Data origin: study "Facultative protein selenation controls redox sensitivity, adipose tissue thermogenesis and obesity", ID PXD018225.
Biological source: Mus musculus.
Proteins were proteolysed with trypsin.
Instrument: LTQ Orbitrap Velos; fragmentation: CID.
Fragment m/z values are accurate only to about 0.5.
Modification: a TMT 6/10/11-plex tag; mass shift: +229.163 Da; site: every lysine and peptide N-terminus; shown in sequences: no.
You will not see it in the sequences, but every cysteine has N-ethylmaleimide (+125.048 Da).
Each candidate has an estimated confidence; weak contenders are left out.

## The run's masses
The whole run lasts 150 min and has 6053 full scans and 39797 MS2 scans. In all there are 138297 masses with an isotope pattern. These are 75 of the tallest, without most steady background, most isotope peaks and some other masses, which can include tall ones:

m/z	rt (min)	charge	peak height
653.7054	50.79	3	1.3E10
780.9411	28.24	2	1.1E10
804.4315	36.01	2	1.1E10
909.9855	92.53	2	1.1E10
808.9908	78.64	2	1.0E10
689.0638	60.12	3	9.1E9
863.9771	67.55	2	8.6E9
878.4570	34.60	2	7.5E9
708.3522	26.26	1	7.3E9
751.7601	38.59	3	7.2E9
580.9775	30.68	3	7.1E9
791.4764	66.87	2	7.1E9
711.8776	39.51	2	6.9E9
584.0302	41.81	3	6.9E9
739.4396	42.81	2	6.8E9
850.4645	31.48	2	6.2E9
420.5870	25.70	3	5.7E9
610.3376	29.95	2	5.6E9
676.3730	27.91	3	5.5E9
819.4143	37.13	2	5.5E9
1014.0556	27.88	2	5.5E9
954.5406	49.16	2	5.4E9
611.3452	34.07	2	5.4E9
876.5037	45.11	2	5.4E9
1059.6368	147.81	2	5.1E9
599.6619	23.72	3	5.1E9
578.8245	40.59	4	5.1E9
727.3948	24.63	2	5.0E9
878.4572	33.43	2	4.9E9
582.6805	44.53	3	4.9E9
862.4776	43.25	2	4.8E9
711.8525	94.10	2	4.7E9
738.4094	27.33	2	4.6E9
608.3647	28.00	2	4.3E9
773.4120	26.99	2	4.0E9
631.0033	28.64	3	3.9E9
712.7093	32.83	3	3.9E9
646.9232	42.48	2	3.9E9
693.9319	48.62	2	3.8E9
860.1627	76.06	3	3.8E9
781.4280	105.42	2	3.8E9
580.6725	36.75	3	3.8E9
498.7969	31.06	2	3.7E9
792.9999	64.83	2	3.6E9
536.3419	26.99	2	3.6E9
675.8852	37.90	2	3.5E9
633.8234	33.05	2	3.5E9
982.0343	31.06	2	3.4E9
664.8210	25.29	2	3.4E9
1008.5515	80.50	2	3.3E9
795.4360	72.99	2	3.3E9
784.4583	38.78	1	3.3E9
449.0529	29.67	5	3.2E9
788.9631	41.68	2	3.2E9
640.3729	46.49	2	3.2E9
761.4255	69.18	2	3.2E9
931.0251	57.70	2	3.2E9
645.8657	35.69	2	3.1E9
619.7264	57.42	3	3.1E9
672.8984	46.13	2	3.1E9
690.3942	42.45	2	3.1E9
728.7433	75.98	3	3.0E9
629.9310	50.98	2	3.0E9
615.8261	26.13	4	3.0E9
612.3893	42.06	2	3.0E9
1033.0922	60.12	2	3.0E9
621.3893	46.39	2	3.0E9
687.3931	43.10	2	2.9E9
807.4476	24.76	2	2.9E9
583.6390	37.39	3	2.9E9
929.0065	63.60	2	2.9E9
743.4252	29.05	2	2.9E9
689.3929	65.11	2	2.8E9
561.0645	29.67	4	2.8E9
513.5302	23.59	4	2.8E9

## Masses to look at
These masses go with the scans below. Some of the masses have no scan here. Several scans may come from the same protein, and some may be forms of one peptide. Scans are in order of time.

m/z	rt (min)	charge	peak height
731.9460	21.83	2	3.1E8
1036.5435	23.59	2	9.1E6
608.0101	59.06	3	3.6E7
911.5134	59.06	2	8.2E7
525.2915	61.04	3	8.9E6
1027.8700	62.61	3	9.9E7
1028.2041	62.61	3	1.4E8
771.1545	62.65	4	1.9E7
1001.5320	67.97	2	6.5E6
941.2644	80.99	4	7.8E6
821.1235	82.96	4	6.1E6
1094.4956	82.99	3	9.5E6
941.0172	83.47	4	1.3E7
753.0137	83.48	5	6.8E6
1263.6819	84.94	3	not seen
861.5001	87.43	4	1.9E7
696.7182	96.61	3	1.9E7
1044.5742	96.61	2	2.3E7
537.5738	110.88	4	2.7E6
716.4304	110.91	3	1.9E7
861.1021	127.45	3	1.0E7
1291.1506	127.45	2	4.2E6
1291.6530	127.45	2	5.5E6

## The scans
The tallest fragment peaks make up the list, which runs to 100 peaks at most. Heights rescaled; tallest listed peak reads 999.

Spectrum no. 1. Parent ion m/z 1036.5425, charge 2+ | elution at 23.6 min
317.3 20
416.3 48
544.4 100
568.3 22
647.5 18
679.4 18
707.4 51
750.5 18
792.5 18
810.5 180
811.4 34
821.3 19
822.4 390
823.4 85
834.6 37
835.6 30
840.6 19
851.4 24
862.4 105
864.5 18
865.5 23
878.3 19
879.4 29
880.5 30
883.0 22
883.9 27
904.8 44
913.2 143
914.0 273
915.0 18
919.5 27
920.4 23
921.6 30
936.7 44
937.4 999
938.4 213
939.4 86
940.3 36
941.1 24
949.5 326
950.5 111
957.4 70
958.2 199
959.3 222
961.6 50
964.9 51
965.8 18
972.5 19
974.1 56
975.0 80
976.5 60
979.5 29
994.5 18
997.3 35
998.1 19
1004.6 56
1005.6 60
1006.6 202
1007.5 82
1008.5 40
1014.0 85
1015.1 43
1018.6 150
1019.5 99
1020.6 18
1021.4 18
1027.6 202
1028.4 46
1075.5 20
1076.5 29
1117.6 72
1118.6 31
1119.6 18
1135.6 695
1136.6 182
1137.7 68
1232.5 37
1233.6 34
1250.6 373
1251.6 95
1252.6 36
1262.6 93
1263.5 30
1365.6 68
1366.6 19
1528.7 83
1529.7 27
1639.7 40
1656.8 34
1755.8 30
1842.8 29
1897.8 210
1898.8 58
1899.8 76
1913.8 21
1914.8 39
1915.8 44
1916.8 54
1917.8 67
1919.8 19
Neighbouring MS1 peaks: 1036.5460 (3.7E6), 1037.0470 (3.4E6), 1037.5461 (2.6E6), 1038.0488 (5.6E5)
Fragment assignments:
810.5 → y(4)
1135.6 → y(7)
568.3 → y(7) 2+
1250.6 → y(8)
1365.6 → y(9)
1528.7 → y(10)
1656.8 → y(11)
1755.8 → y(12)
317.3 → b(1)
416.3 → b(2)
544.4 → b(3)
707.4 → b(4)
822.4 → b(5)
937.4 → b(6)
1262.6 → b(9)
1897.8 → b(12)
949.5 → b(12) 2+
1117.6 → y(7)-H2O
1232.5 → y(8)-H2O
1639.7 → y(11)-NH3
919.5 → b(6)-H2O
1018.6 → b(7)-H2O or y(6)-H2O
1027.6 → prec-H2O 2+
811.4 → y(4) iso1
823.4 → b(5) iso1
938.4 → b(6) iso1
1136.6 → y(7) iso1
1251.6 → y(8) iso1
1263.5 → b(9) iso1
1366.6 → y(9) iso1
1529.7 → y(10) iso1
1898.8 → b(12) iso1
Candidate sequences:
- SVQYDDVPEYKDR: 0.99

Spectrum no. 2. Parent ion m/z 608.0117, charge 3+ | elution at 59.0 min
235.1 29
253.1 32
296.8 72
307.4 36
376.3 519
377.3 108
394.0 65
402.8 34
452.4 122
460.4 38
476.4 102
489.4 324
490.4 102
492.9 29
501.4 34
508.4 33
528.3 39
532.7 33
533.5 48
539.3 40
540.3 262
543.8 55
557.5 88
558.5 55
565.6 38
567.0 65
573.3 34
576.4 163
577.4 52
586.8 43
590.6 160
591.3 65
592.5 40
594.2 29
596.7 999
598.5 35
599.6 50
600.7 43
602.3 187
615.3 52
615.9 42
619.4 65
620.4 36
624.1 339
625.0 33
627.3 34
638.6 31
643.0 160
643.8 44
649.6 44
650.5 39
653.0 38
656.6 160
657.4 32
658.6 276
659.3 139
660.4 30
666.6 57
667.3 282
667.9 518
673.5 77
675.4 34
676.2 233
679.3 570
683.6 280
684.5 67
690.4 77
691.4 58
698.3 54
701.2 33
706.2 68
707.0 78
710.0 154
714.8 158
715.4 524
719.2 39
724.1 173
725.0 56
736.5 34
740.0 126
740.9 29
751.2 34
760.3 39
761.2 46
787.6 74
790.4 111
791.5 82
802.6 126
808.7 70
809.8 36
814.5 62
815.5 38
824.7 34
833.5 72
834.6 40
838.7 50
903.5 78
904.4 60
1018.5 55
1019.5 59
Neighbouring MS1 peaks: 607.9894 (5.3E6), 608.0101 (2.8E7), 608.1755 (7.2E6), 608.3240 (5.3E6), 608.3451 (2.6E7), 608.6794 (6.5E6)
Fragment assignments:
376.3 → y(1)
489.4 → y(2)
576.4 → y(3)
690.4 → y(4)
619.4 → b(3)
790.4 → b(5)
903.5 → b(6)
452.4 → b(6) 2+
1018.5 → b(7)
624.1 → b(9) 2+
667.3 → b(10) 2+
714.8 → b(11)-H2O 2+
659.3 → y(10) 2+ or b(4)-NH3
724.1 → b(11) 2+ or y(11)-NH3 2+
377.3 → y(1) iso1
490.4 → y(2) iso1
577.4 → y(3) iso1
Candidate sequences:
- EFLGNLDNNSLK: 0.99

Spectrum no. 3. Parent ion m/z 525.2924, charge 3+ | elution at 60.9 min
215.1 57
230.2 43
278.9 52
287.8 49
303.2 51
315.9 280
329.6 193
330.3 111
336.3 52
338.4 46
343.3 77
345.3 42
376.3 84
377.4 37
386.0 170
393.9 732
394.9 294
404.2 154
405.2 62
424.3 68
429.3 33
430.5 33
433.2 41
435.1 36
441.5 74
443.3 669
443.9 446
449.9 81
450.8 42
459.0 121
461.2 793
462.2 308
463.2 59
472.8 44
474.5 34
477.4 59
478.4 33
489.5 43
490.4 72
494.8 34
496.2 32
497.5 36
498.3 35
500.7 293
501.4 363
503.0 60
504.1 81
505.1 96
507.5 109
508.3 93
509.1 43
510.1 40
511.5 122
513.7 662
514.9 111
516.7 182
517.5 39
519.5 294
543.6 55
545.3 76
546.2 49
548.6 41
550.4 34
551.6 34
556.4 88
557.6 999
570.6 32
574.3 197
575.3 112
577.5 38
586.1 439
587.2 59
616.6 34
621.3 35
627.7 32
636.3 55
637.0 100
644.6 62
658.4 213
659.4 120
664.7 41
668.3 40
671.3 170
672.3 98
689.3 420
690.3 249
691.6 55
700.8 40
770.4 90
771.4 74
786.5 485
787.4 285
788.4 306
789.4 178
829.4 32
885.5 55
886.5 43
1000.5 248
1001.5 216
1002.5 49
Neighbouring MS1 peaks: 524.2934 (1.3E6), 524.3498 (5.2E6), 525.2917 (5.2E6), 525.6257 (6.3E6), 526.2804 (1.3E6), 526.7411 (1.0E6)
Fragment assignments:
303.2 → y(2)
404.2 → y(3)
461.2 → y(4)
574.3 → y(5)
287.8 → y(5) 2+
689.3 → y(6)
345.3 → y(6) 2+
788.4 → y(7)
459.0 → y(8) 2+
545.3 → b(2)
658.4 → b(3)
786.5 → b(4)
885.5 → b(5)
443.3 → b(5) 2+
1000.5 → b(6)
500.7 → b(6) 2+
557.6 → b(7) 2+
586.1 → b(8) 2+
636.3 → b(9) 2+
671.3 → y(6)-H2O
770.4 → y(7)-H2O
449.9 → y(8)-H2O 2+
519.5 → prec-H2O 3+
462.2 → y(4) iso1
659.4 → b(3) iso1
672.3 → y(6)-H2O iso1
690.3 → y(6) iso1
787.4 → b(4) iso1
789.4 → y(7) iso1
Candidate sequences:
- EWLQVDLGTQR: 0.99

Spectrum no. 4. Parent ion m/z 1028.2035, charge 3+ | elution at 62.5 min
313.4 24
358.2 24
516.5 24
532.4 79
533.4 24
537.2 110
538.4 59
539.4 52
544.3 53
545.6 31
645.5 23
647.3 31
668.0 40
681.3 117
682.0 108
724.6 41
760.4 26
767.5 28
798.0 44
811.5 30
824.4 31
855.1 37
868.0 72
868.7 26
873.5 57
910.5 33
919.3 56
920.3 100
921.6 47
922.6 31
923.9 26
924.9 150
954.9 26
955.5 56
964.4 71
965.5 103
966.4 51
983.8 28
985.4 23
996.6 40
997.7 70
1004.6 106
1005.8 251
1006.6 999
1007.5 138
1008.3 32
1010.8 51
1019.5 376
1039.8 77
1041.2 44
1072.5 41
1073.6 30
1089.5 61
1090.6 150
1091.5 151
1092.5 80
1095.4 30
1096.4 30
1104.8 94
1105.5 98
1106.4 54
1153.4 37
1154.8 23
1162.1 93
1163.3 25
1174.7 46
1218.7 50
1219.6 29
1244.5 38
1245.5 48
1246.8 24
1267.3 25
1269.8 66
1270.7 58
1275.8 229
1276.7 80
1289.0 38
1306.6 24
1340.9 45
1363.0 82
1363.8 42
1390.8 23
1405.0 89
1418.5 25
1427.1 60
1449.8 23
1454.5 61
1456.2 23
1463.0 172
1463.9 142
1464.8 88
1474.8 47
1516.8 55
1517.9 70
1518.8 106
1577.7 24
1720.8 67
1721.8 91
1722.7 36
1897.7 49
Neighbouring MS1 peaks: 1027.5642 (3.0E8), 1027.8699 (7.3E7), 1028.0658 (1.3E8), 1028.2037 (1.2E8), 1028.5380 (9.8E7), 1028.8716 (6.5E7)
Fragment assignments:
532.4 → y(4)
647.3 → y(5)
760.4 → y(6)
873.5 → y(7)
537.2 → y(9) 2+
1174.7 → y(10)
1245.5 → y(11)
1721.8 → y(15)
1104.8 → y(17) 2+
1363.0 → y(22) 2+
358.2 → b(1)
544.3 → b(3)
645.5 → b(4)
1004.6 → b(7)
681.3 → b(8) 2+
855.1 → b(11) 2+
1005.8 → b(14) 2+
1041.2 → b(15) 2+
1105.5 → b(16) 2+
1162.1 → b(17) 2+
1218.7 → b(18) 2+
1340.9 → b(20) 2+
1405.0 → b(21) 2+
533.4 → y(4) iso1
1722.7 → y(15) iso1
Candidate sequences:
- QGETMVEKPYSEATAQ(+0.98)LIDEEVR: 0.80
- QGETMVEKPYSEATAQLIDEEVR picked at isotope +1: 0.10
The 1 Da shift has two readings: isotope or deamidation.

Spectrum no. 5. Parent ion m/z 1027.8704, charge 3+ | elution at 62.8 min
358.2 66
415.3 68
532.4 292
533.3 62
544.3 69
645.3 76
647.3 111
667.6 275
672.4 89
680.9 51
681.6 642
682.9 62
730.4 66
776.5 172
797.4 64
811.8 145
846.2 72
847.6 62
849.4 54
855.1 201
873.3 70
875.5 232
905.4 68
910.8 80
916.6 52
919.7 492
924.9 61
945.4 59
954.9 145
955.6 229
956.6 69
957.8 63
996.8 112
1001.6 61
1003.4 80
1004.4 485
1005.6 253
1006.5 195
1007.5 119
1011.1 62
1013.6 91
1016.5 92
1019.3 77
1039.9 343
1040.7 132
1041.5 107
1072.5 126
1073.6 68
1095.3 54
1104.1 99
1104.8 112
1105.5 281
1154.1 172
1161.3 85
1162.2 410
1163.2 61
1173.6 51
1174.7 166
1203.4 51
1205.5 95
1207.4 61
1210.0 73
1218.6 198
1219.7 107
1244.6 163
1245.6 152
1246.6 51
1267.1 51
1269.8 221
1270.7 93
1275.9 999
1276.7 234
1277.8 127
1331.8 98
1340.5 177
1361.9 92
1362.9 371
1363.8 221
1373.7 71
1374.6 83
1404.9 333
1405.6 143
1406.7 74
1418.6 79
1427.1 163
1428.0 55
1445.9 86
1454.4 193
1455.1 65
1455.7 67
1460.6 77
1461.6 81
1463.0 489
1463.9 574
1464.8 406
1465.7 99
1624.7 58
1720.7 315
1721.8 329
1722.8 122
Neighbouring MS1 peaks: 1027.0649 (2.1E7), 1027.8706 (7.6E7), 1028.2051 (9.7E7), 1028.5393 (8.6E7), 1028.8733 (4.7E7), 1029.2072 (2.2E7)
Fragment assignments:
532.4 → y(4)
647.3 → y(5)
873.3 → y(7)
1001.6 → y(8)
1072.5 → y(9)
1173.6 → y(10)
1244.6 → y(11)
1373.7 → y(12)
1460.6 → y(13)
1720.7 → y(15)
1039.9 → y(16) 2+
1104.1 → y(17) 2+
1154.1 → y(18) 2+
1269.8 → y(20) 2+
1362.9 → y(22) 2+
358.2 → b(1)
415.3 → b(2)
544.3 → b(3)
645.3 → b(4)
776.5 → b(5)
875.5 → b(6)
1004.4 → b(7)
1361.9 → b(8)
681.6 → b(8) 2+
855.1 → b(11) 2+
919.7 → b(12) 2+
954.9 → b(13) 2+
1105.5 → b(16) 2+
1275.9 → b(19) 2+
1340.5 → b(20) 2+
1404.9 → b(21) 2+
1454.4 → b(22) 2+
533.3 → y(4) iso1
1073.6 → y(9) iso1
1245.6 → y(11) iso1
1461.6 → y(13) iso1
1721.8 → y(15) iso1
Candidate sequences:
- QGETMVEKPYSEATAQLIDEEVR: 0.99

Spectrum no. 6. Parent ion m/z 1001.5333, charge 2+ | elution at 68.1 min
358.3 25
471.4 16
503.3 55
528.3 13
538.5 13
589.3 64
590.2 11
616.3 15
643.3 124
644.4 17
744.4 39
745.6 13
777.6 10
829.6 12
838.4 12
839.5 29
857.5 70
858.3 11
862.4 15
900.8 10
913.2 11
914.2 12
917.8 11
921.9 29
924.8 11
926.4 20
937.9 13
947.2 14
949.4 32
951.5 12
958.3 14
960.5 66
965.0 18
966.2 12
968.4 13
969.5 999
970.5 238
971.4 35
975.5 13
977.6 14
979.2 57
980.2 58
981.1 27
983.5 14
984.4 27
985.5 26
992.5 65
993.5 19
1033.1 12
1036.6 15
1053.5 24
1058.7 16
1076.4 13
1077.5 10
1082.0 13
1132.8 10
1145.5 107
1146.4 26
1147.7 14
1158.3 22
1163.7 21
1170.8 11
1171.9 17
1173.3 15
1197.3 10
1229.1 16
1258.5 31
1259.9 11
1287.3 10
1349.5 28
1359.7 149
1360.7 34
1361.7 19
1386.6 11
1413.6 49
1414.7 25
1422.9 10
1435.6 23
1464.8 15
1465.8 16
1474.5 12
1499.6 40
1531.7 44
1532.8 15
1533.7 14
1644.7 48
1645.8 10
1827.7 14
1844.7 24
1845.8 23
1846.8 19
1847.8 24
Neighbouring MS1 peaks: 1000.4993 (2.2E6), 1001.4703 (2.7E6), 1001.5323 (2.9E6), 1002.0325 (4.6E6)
Fragment assignments:
949.4 → y(8)
1145.5 → y(10)
1258.5 → y(11)
1359.7 → y(12)
1531.7 → y(14)
1644.7 → y(15)
358.3 → b(1)
643.3 → b(4)
744.4 → b(5)
857.5 → b(6)
1053.5 → b(8)
839.5 → b(6)-H2O
992.5 → prec-H2O 2+
644.4 → b(4) iso1
745.6 → b(5) iso1
858.3 → b(6) iso1
1146.4 → y(10) iso1
1360.7 → y(12) iso1
1532.8 → y(14) iso1
1645.8 → y(15) iso1
Candidate sequences:
- QIGDTLPVSCTISASR: 0.99

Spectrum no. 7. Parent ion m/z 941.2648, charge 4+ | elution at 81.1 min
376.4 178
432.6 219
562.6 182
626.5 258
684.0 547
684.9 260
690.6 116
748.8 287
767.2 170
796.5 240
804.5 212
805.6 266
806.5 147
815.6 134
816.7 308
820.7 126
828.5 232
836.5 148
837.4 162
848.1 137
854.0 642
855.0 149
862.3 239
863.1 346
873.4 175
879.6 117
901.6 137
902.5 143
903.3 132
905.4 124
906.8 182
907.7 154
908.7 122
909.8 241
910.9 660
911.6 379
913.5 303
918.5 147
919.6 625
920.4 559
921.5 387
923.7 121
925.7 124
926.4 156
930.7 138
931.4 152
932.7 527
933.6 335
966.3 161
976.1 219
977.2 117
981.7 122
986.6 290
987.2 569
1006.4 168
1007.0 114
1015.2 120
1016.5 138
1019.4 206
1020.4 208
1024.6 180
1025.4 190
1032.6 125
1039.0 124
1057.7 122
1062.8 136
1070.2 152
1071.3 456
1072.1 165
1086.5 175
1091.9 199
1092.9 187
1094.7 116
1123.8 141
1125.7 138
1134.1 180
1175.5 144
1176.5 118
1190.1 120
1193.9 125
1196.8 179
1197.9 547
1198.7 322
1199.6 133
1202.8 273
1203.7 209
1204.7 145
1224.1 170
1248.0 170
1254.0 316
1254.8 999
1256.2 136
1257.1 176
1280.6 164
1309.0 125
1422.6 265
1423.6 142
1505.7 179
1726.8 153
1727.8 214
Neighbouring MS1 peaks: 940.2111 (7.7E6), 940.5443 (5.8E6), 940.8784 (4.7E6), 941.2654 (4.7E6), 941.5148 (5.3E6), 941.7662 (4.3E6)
Fragment assignments:
376.4 → y(1)
690.6 → y(4)
804.5 → y(5)
919.6 → y(6)
1032.6 → y(7)
1134.1 → y(17) 2+
1197.9 → y(18) 2+
1123.8 → b(5)
562.6 → b(5) 2+
626.5 → b(6) 2+
684.0 → b(7) 2+
820.7 → b(10) 2+
906.8 → b(12) 2+
910.9 → b(18) 3+
Candidate sequences:
- KFEFIQDESGGDKEFLGNLDNNSLK picked at isotope +1: 0.65
- KFEFIQDESGGDKEFLGN(+0.98)LDNNSLK: 0.20

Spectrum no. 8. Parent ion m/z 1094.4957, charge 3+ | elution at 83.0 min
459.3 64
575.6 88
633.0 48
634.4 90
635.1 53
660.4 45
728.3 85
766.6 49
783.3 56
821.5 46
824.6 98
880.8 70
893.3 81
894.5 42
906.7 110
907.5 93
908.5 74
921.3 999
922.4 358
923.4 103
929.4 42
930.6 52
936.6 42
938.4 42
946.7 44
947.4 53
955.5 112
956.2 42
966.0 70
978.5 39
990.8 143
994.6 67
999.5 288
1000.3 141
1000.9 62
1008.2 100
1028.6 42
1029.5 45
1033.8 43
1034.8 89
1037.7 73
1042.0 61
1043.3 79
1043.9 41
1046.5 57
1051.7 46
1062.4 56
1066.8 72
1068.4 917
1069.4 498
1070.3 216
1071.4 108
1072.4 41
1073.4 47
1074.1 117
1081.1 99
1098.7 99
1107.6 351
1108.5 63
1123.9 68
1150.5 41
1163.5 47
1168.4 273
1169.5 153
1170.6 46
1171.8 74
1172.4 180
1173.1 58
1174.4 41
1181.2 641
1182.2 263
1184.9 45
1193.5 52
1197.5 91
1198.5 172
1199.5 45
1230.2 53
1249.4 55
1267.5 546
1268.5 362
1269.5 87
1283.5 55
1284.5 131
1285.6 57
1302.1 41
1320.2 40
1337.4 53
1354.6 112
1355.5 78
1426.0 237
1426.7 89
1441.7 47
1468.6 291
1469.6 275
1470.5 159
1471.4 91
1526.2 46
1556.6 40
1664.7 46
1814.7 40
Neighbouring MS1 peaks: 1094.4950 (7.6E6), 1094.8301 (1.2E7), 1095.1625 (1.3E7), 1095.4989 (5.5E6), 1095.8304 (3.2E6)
Fragment assignments:
921.3 → y(8)
1068.4 → y(9)
1197.5 → y(10)
1284.5 → y(11)
1470.5 → y(13)
1008.2 → y(18) 2+
1168.4 → b(9)
1267.5 → b(10)
634.4 → b(10) 2+
1354.6 → b(11)
1468.6 → b(12)
1664.7 → b(14)
906.7 → b(15) 2+
1107.6 → b(19) 2+
1181.2 → b(20) 2+
1426.0 → b(24) 2+
1150.5 → b(9)-H2O
1249.4 → b(10)-H2O
1098.7 → b(19)-H2O 2+
922.4 → y(8) iso1
1069.4 → y(9) iso1
1169.5 → b(9) iso1
1268.5 → b(10) iso1
1285.6 → y(11) iso1
1469.6 → b(12) iso1
1471.4 → y(13) iso1
Candidate sequences:
- GSQMSTDTMVSNPVFDASEFPDNYEAGR: 0.99

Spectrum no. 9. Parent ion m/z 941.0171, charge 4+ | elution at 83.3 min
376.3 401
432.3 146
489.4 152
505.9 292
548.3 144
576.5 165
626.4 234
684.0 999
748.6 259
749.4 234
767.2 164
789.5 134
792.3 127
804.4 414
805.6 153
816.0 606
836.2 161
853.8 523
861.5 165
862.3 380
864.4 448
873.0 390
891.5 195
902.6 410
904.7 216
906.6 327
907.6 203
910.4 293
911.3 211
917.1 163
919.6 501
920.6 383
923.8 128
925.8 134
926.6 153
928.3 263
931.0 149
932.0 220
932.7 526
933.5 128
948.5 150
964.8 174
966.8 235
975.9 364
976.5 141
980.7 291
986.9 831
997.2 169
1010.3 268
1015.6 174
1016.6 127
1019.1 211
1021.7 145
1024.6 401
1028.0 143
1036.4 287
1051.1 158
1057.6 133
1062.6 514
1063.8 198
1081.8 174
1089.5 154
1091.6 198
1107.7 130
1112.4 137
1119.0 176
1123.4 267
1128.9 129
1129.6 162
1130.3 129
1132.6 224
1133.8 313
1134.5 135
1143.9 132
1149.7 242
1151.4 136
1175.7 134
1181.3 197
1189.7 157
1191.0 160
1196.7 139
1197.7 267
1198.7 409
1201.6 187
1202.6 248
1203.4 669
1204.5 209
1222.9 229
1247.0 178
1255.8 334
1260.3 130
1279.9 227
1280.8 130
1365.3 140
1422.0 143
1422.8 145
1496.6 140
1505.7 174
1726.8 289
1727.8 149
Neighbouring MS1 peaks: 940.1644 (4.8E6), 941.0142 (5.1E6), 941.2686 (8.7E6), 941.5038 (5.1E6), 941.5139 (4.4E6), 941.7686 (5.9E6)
Compared with scan 2, this peptide measures about 1939.03 Da heavier. Recurring here: that scan's y(1), y(2) and y(3). Moved by the same mass, divided by the ion's charge: scan 2's b(6) 2+ to 1422.0 (b(19) 2+ here).
Fragment assignments:
376.3 → y(1)
489.4 → y(2)
576.5 → y(3)
804.4 → y(5)
919.6 → y(6)
1203.4 → y(9)
975.9 → y(13) 2+
1133.8 → y(17) 2+
1255.8 → y(19) 2+
432.3 → b(3) 2+
505.9 → b(4) 2+
626.4 → b(6) 2+
684.0 → b(7) 2+
748.6 → b(8) 2+
906.6 → b(12) 2+
1149.7 → b(14) 2+
816.0 → b(15) 3+
1279.9 → b(16) 2+
853.8 → b(16) 3+
1365.3 → b(18) 2+
1422.0 → b(19) 2+
986.9 → b(20) 3+
1062.6 → b(22) 3+
1129.6 → y(8)-NH3 or b(24) 3+
805.6 → y(5) iso1
1204.5 → y(9) iso1
Candidate sequences:
- KFEFIQDESGGDKEFLGNLDNNSLK: 0.99

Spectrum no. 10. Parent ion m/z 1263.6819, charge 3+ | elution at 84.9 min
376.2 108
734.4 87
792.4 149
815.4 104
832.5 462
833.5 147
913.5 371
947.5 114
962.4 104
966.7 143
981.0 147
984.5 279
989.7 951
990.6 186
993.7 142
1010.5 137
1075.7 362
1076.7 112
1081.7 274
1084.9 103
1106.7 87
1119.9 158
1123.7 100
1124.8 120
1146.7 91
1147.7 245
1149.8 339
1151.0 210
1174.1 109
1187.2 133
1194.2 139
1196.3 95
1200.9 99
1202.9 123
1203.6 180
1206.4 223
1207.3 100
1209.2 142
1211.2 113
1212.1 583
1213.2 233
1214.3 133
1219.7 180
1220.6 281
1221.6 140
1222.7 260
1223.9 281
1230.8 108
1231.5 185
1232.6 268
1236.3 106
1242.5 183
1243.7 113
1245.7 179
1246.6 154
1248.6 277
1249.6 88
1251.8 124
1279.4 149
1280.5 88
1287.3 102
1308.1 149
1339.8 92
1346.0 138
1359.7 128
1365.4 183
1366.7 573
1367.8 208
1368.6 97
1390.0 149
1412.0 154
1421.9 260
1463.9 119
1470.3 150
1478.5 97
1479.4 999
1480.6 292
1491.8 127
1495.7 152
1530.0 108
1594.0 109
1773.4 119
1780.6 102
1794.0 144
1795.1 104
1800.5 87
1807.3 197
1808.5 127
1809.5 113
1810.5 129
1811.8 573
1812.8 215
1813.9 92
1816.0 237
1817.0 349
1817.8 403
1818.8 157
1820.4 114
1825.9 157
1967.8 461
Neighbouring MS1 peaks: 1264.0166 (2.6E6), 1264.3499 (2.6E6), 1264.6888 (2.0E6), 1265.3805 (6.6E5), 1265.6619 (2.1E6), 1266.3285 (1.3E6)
Relative to scan 9, this peptide measures about 27.98 Da heavier. Recurring here: scan 9's b(14) 2+, b(18) 2+, b(19) 2+ and y(1). Moved by the same mass, divided by the ion's charge: that scan's y(5) to 832.5, y(6) to 947.5, y(9) to 1231.5, y(13) 2+ to 989.7, y(17) 2+ to 1147.7.
Fragment assignments:
376.2 → y(1)
832.5 → y(5)
947.5 → y(6)
1231.5 → y(9)
1491.8 → y(11)
989.7 → y(13) 2+
1075.7 → y(15) 2+
1147.7 → y(17) 2+
1212.1 → y(18) 2+
1390.0 → y(21) 2+
1463.9 → y(22) 2+
734.4 → b(2)
1010.5 → b(4)
1123.7 → b(5)
1251.8 → b(6)
1366.7 → b(7)
1495.7 → b(8)
1811.8 → b(12)
1149.8 → b(14) 2+
1308.1 → b(17) 2+
1365.4 → b(18) 2+
1421.9 → b(19) 2+
1479.4 → b(20) 2+
815.4 → y(5)-NH3
1106.7 → b(5)-NH3
833.5 → y(5) iso1
1367.8 → b(7) iso1
1812.8 → b(12) iso1
Candidate sequences:
- KFEFIQDESGGDKEFLGNLDNNS(+27.99)LK: 0.85

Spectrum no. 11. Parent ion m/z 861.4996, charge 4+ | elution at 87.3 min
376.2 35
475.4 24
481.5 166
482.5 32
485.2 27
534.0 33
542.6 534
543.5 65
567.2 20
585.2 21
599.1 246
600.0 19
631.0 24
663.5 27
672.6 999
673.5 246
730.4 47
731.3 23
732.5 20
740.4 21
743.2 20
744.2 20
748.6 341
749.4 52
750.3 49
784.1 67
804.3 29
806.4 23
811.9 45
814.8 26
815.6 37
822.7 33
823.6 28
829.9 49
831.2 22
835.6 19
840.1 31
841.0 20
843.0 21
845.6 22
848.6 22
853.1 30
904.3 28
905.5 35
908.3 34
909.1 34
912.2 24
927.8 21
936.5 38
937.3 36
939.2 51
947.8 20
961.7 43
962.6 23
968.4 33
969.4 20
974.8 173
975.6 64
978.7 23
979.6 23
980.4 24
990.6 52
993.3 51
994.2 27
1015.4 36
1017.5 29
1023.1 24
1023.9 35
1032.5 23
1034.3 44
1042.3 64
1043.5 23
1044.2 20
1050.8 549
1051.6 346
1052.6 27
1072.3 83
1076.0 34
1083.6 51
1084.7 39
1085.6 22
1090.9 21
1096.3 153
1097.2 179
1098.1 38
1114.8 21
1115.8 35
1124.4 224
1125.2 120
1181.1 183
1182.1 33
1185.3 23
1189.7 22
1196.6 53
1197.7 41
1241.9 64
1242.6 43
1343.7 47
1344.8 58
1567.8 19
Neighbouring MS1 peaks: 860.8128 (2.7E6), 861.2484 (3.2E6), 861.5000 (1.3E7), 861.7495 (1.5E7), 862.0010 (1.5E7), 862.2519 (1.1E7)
Fragment assignments:
376.2 → y(1)
475.4 → y(2)
961.7 → y(4)
481.5 → y(4) 2+
1343.7 → y(8)
672.6 → y(8) 2+
974.8 → y(14) 2+
1124.4 → y(17) 2+
1181.1 → y(18) 2+
1083.6 → b(6)
542.6 → b(6) 2+
1196.6 → b(7)
599.1 → b(7) 2+
748.6 → b(10) 2+
1050.8 → b(16) 2+
962.6 → y(4) iso1
1084.7 → b(6) iso1
1197.7 → b(7) iso1
Candidate sequences:
- NGPLKDIPSDAFTGLDPLGDKEVK: 0.99

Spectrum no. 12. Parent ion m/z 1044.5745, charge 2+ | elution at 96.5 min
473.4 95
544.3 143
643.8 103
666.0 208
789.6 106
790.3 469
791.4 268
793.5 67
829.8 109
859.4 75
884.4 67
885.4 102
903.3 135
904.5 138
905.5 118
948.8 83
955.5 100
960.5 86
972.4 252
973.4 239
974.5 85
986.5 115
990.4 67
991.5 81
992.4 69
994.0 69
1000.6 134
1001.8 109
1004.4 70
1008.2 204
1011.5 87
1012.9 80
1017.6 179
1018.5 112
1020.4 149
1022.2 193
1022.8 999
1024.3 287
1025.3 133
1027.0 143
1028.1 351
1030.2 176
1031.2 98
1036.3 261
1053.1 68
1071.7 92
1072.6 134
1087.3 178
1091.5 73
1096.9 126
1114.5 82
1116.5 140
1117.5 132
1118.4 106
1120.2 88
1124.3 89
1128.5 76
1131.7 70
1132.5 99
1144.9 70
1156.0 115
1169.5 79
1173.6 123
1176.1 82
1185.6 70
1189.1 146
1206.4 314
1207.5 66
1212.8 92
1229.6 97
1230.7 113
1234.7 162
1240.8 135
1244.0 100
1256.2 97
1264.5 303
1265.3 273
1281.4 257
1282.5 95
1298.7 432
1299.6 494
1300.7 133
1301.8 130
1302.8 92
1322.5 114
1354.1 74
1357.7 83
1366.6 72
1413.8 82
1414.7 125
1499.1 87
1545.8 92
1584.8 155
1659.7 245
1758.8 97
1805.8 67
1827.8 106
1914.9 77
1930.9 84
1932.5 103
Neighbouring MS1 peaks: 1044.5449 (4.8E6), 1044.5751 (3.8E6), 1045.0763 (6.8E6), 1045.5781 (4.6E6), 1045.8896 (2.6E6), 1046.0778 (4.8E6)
Fragment assignments:
859.4 → y(7)
972.4 → y(8)
1298.7 → y(11)
1413.8 → y(12)
544.3 → b(3)
790.3 → b(5)
904.5 → b(6)
1017.6 → b(7)
1116.5 → b(8)
1229.6 → b(9)
1357.7 → b(10)
1584.8 → b(12)
955.5 → y(8)-NH3
791.4 → b(5) iso1
1018.5 → b(7) iso1
Candidate sequences:
- TVNMDNLVLQQVLESR: 0.99

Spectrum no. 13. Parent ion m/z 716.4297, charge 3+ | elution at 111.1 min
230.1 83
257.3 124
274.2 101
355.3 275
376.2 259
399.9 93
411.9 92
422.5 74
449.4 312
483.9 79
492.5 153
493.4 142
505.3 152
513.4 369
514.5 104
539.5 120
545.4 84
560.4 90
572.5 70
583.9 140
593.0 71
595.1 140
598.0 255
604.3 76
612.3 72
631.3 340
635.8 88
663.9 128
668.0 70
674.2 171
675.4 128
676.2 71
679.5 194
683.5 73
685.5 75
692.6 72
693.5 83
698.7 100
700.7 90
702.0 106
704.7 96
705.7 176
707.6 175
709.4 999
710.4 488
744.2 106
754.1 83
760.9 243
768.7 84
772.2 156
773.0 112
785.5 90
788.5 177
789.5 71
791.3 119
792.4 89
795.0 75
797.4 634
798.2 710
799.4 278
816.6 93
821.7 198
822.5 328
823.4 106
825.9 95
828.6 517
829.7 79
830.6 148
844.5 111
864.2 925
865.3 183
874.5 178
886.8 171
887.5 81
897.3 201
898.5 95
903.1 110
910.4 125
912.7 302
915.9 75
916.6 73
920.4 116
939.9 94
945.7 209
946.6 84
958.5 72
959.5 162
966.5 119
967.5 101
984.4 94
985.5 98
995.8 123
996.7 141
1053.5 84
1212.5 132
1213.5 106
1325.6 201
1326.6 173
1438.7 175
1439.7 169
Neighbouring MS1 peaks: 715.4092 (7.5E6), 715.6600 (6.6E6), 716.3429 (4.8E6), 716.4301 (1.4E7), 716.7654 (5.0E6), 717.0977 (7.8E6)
Fragment assignments:
376.2 → y(1)
513.4 → y(2)
257.3 → y(2) 2+
612.3 → y(3)
709.4 → y(4)
355.3 → y(4) 2+
822.5 → y(5)
675.4 → y(9) 2+
797.4 → y(11) 2+
910.4 → y(13) 2+
683.5 → b(4)
798.2 → b(5)
897.3 → b(6)
449.4 → b(6) 2+
984.4 → b(7)
1212.5 → b(8)
1325.6 → b(9)
1438.7 → b(10)
768.7 → b(11) 2+
886.8 → b(13) 2+
483.9 → b(7)-H2O 2+
514.5 → y(2) iso1
710.4 → y(4) iso1
799.4 → b(5) iso1
823.4 → y(5) iso1
898.5 → b(6) iso1
1213.5 → b(8) iso1
1326.6 → b(9) iso1
1439.7 → b(10) iso1
Candidate sequences:
- VIIQDVSCLLPVHK: 0.99

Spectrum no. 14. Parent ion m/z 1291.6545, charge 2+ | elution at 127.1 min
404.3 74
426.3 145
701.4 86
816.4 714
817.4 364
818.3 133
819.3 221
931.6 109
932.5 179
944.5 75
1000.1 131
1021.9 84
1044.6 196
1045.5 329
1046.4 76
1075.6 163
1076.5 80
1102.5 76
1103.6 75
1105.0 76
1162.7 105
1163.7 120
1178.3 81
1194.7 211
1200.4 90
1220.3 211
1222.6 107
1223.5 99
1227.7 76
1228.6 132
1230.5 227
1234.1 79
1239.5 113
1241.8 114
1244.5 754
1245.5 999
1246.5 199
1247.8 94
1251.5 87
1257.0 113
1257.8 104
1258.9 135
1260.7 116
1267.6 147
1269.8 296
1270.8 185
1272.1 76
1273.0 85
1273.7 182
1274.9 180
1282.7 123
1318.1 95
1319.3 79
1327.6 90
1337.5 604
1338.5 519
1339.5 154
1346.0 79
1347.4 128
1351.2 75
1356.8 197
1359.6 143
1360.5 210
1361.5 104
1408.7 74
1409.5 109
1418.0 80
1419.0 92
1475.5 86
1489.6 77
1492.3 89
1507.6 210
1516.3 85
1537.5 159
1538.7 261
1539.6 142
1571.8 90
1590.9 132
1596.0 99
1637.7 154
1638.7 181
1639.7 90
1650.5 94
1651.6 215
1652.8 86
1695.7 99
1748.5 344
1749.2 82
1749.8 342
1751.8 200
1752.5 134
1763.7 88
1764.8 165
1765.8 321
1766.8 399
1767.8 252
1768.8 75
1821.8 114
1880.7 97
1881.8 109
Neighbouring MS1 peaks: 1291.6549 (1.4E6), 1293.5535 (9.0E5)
Fragment assignments:
426.3 → y(4)
931.6 → y(9)
1044.6 → y(10)
1244.5 → y(12)
1359.6 → y(13)
1637.7 → y(15)
819.3 → y(15) 2+
1765.8 → y(16)
1880.7 → y(17)
404.3 → b(2)
701.4 → b(5)
816.4 → b(6)
944.5 → b(7)
1075.6 → b(8)
1222.6 → b(9)
1337.5 → b(10)
1408.7 → b(11)
1763.7 → b(14)
1489.6 → y(14)-NH3
817.4 → b(6) iso1
1076.5 → b(8) iso1
1223.5 → b(9) iso1
1338.5 → b(10) iso1
1638.7 → y(15) iso1
1766.8 → y(16) iso1
1881.8 → y(17) iso1
Candidate sequences:
- SSPSLDQMFDAEILGFSTPPGR picked at isotope +1: 0.98

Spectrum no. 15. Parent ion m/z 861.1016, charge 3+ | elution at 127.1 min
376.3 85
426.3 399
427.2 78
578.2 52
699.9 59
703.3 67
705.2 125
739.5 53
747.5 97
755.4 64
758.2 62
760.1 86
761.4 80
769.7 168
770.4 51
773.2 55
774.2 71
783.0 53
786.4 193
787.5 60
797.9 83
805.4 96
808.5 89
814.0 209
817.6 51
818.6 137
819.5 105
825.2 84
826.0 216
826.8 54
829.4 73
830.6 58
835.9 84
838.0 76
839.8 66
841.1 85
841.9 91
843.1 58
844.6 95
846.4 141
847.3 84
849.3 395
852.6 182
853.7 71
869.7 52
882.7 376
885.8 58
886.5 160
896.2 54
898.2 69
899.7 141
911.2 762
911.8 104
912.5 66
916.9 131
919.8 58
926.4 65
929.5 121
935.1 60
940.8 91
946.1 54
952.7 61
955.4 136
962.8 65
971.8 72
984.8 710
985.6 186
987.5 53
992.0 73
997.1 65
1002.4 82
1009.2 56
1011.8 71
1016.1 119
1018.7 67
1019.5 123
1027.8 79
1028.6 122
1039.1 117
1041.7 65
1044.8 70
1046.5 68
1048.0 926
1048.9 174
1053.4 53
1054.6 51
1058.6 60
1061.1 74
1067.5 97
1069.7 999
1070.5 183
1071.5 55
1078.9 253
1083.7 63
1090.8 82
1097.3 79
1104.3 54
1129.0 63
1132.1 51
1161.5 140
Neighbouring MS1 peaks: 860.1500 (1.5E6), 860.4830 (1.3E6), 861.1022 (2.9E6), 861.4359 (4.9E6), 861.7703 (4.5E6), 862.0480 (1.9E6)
Fragment assignments:
426.3 → y(4)
761.4 → y(7)
818.6 → y(8)
940.8 → y(17) 2+
705.2 → b(11) 2+
769.7 → b(12) 2+
826.0 → b(13) 2+
882.7 → b(14) 2+
911.2 → b(15) 2+
984.8 → b(16) 2+
1078.9 → b(18) 2+
1069.7 → b(18)-H2O 2+
376.3 → a(2)
427.2 → y(4) iso1
Candidate sequences:
- SSPSLDQMFDAEILGFSTPPGR: 0.90

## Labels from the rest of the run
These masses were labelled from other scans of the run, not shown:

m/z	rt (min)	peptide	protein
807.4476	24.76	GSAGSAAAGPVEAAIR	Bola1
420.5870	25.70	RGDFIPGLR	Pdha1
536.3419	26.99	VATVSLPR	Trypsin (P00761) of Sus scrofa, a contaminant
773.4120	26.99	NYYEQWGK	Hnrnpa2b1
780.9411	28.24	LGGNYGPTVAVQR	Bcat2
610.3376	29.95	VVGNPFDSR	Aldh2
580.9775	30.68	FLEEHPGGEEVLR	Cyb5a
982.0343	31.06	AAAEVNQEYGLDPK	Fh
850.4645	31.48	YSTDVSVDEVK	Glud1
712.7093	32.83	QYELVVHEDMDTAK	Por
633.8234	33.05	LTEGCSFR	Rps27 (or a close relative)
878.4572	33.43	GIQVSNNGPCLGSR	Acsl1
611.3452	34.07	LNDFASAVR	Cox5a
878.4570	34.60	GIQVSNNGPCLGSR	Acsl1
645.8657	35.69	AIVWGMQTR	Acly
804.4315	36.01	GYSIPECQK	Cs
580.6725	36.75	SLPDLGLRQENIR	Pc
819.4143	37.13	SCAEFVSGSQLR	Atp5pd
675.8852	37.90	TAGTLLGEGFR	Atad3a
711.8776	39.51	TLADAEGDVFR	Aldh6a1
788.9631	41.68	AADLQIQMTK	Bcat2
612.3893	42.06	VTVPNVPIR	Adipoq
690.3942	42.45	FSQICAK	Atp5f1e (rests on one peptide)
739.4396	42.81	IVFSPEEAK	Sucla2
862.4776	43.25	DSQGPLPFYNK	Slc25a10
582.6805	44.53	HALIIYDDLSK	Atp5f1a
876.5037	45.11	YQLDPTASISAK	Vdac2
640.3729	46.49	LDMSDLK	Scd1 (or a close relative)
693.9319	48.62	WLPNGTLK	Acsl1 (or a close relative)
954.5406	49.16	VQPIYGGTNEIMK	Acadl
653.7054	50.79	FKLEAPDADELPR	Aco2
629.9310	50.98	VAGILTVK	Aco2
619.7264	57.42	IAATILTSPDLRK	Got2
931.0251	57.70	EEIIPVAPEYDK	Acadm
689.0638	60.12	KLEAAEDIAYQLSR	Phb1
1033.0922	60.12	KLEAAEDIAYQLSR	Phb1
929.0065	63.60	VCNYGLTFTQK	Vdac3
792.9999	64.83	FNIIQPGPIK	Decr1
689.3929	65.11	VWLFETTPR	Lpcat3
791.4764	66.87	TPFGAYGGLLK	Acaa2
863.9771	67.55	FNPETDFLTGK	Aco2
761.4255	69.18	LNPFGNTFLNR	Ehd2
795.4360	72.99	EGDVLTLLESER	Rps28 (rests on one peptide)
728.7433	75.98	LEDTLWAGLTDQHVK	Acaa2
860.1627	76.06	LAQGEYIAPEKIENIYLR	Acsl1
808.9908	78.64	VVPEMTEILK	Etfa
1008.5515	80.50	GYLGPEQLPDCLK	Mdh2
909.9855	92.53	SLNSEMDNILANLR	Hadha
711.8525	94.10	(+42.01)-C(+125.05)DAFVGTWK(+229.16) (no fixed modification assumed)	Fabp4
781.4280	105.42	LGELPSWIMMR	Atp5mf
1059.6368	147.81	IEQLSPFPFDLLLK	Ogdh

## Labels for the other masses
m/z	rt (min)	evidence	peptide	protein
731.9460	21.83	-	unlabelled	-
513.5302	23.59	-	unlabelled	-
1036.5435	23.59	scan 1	SVQYDDVPEYKDR	Alcam
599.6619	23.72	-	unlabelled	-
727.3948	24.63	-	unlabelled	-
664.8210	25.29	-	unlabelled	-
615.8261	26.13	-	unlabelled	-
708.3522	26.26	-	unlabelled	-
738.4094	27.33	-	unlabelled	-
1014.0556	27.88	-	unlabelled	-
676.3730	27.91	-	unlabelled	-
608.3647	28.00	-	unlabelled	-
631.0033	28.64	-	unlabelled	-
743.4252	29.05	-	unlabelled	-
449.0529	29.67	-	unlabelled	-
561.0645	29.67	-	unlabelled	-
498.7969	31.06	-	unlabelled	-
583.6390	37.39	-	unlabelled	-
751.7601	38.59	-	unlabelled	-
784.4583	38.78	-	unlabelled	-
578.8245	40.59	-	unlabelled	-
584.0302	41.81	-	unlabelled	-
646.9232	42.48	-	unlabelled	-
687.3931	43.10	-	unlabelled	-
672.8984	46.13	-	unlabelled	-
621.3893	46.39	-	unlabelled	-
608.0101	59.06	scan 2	EFLGNLDNNSLK	Mfge8
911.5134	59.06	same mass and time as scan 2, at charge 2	EFLGNLDNNSLK	Mfge8
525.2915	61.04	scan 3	EWLQVDLGTQR	Mfge8
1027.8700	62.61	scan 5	QGETMVEKPYSEATAQLIDEEVR	Afg3l1
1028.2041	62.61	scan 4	QGETMVEKPYSEATAQ(+0.98)LIDEEVR (uncertain)	Afg3l1
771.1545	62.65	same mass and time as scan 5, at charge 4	QGETMVEKPYSEATAQLIDEEVR	Afg3l1
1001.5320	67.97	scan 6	QIGDTLPVSCTISASR	Alcam
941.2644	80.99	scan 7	KFEFIQDESGGDKEFLGNLDNNSLK picked at isotope +1 (uncertain)	Mfge8, if the peptide is right
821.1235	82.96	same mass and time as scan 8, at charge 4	GSQMSTDTMVSNPVFDASEFPDNYEAGR	Ralgapb
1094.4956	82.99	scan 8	GSQMSTDTMVSNPVFDASEFPDNYEAGR	Ralgapb
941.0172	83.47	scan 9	KFEFIQDESGGDKEFLGNLDNNSLK	Mfge8
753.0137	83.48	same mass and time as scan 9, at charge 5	KFEFIQDESGGDKEFLGNLDNNSLK	Mfge8
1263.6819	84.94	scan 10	KFEFIQDESGGDKEFLGNLDNNS(+27.99)LK	Mfge8
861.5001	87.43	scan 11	NGPLKDIPSDAFTGLDPLGDKEVK	Dab2
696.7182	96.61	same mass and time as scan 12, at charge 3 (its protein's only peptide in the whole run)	TVNMDNLVLQQVLESR	Gsdme (rests on one peptide)
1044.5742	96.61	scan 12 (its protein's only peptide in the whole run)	TVNMDNLVLQQVLESR	Gsdme (rests on one peptide)
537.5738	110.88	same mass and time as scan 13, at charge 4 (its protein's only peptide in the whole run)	VIIQDVSCLLPVHK	Wdr59 (rests on one peptide)
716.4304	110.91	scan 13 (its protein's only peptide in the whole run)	VIIQDVSCLLPVHK	Wdr59 (rests on one peptide)
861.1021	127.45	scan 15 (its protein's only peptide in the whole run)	SSPSLDQMFDAEILGFSTPPGR	Sys1 (rests on one peptide)
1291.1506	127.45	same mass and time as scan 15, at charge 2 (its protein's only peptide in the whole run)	SSPSLDQMFDAEILGFSTPPGR	Sys1 (rests on one peptide)
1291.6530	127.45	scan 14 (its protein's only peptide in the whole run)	SSPSLDQMFDAEILGFSTPPGR picked at isotope +1	Sys1 (rests on one peptide)

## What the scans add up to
- Scans 1 and 6: 2 peptides of CD166 antigen (Alcam, Q61490). These scans cover residues 77-89 and 345-360 of its 583 residues.
- Scans 2, 3, 9 and 10: 3 peptides of Lactadherin (Mfge8, P21956). These scans cover residues 246-270 and 365-375 of its 463 residues. Scan 7 may belong here too.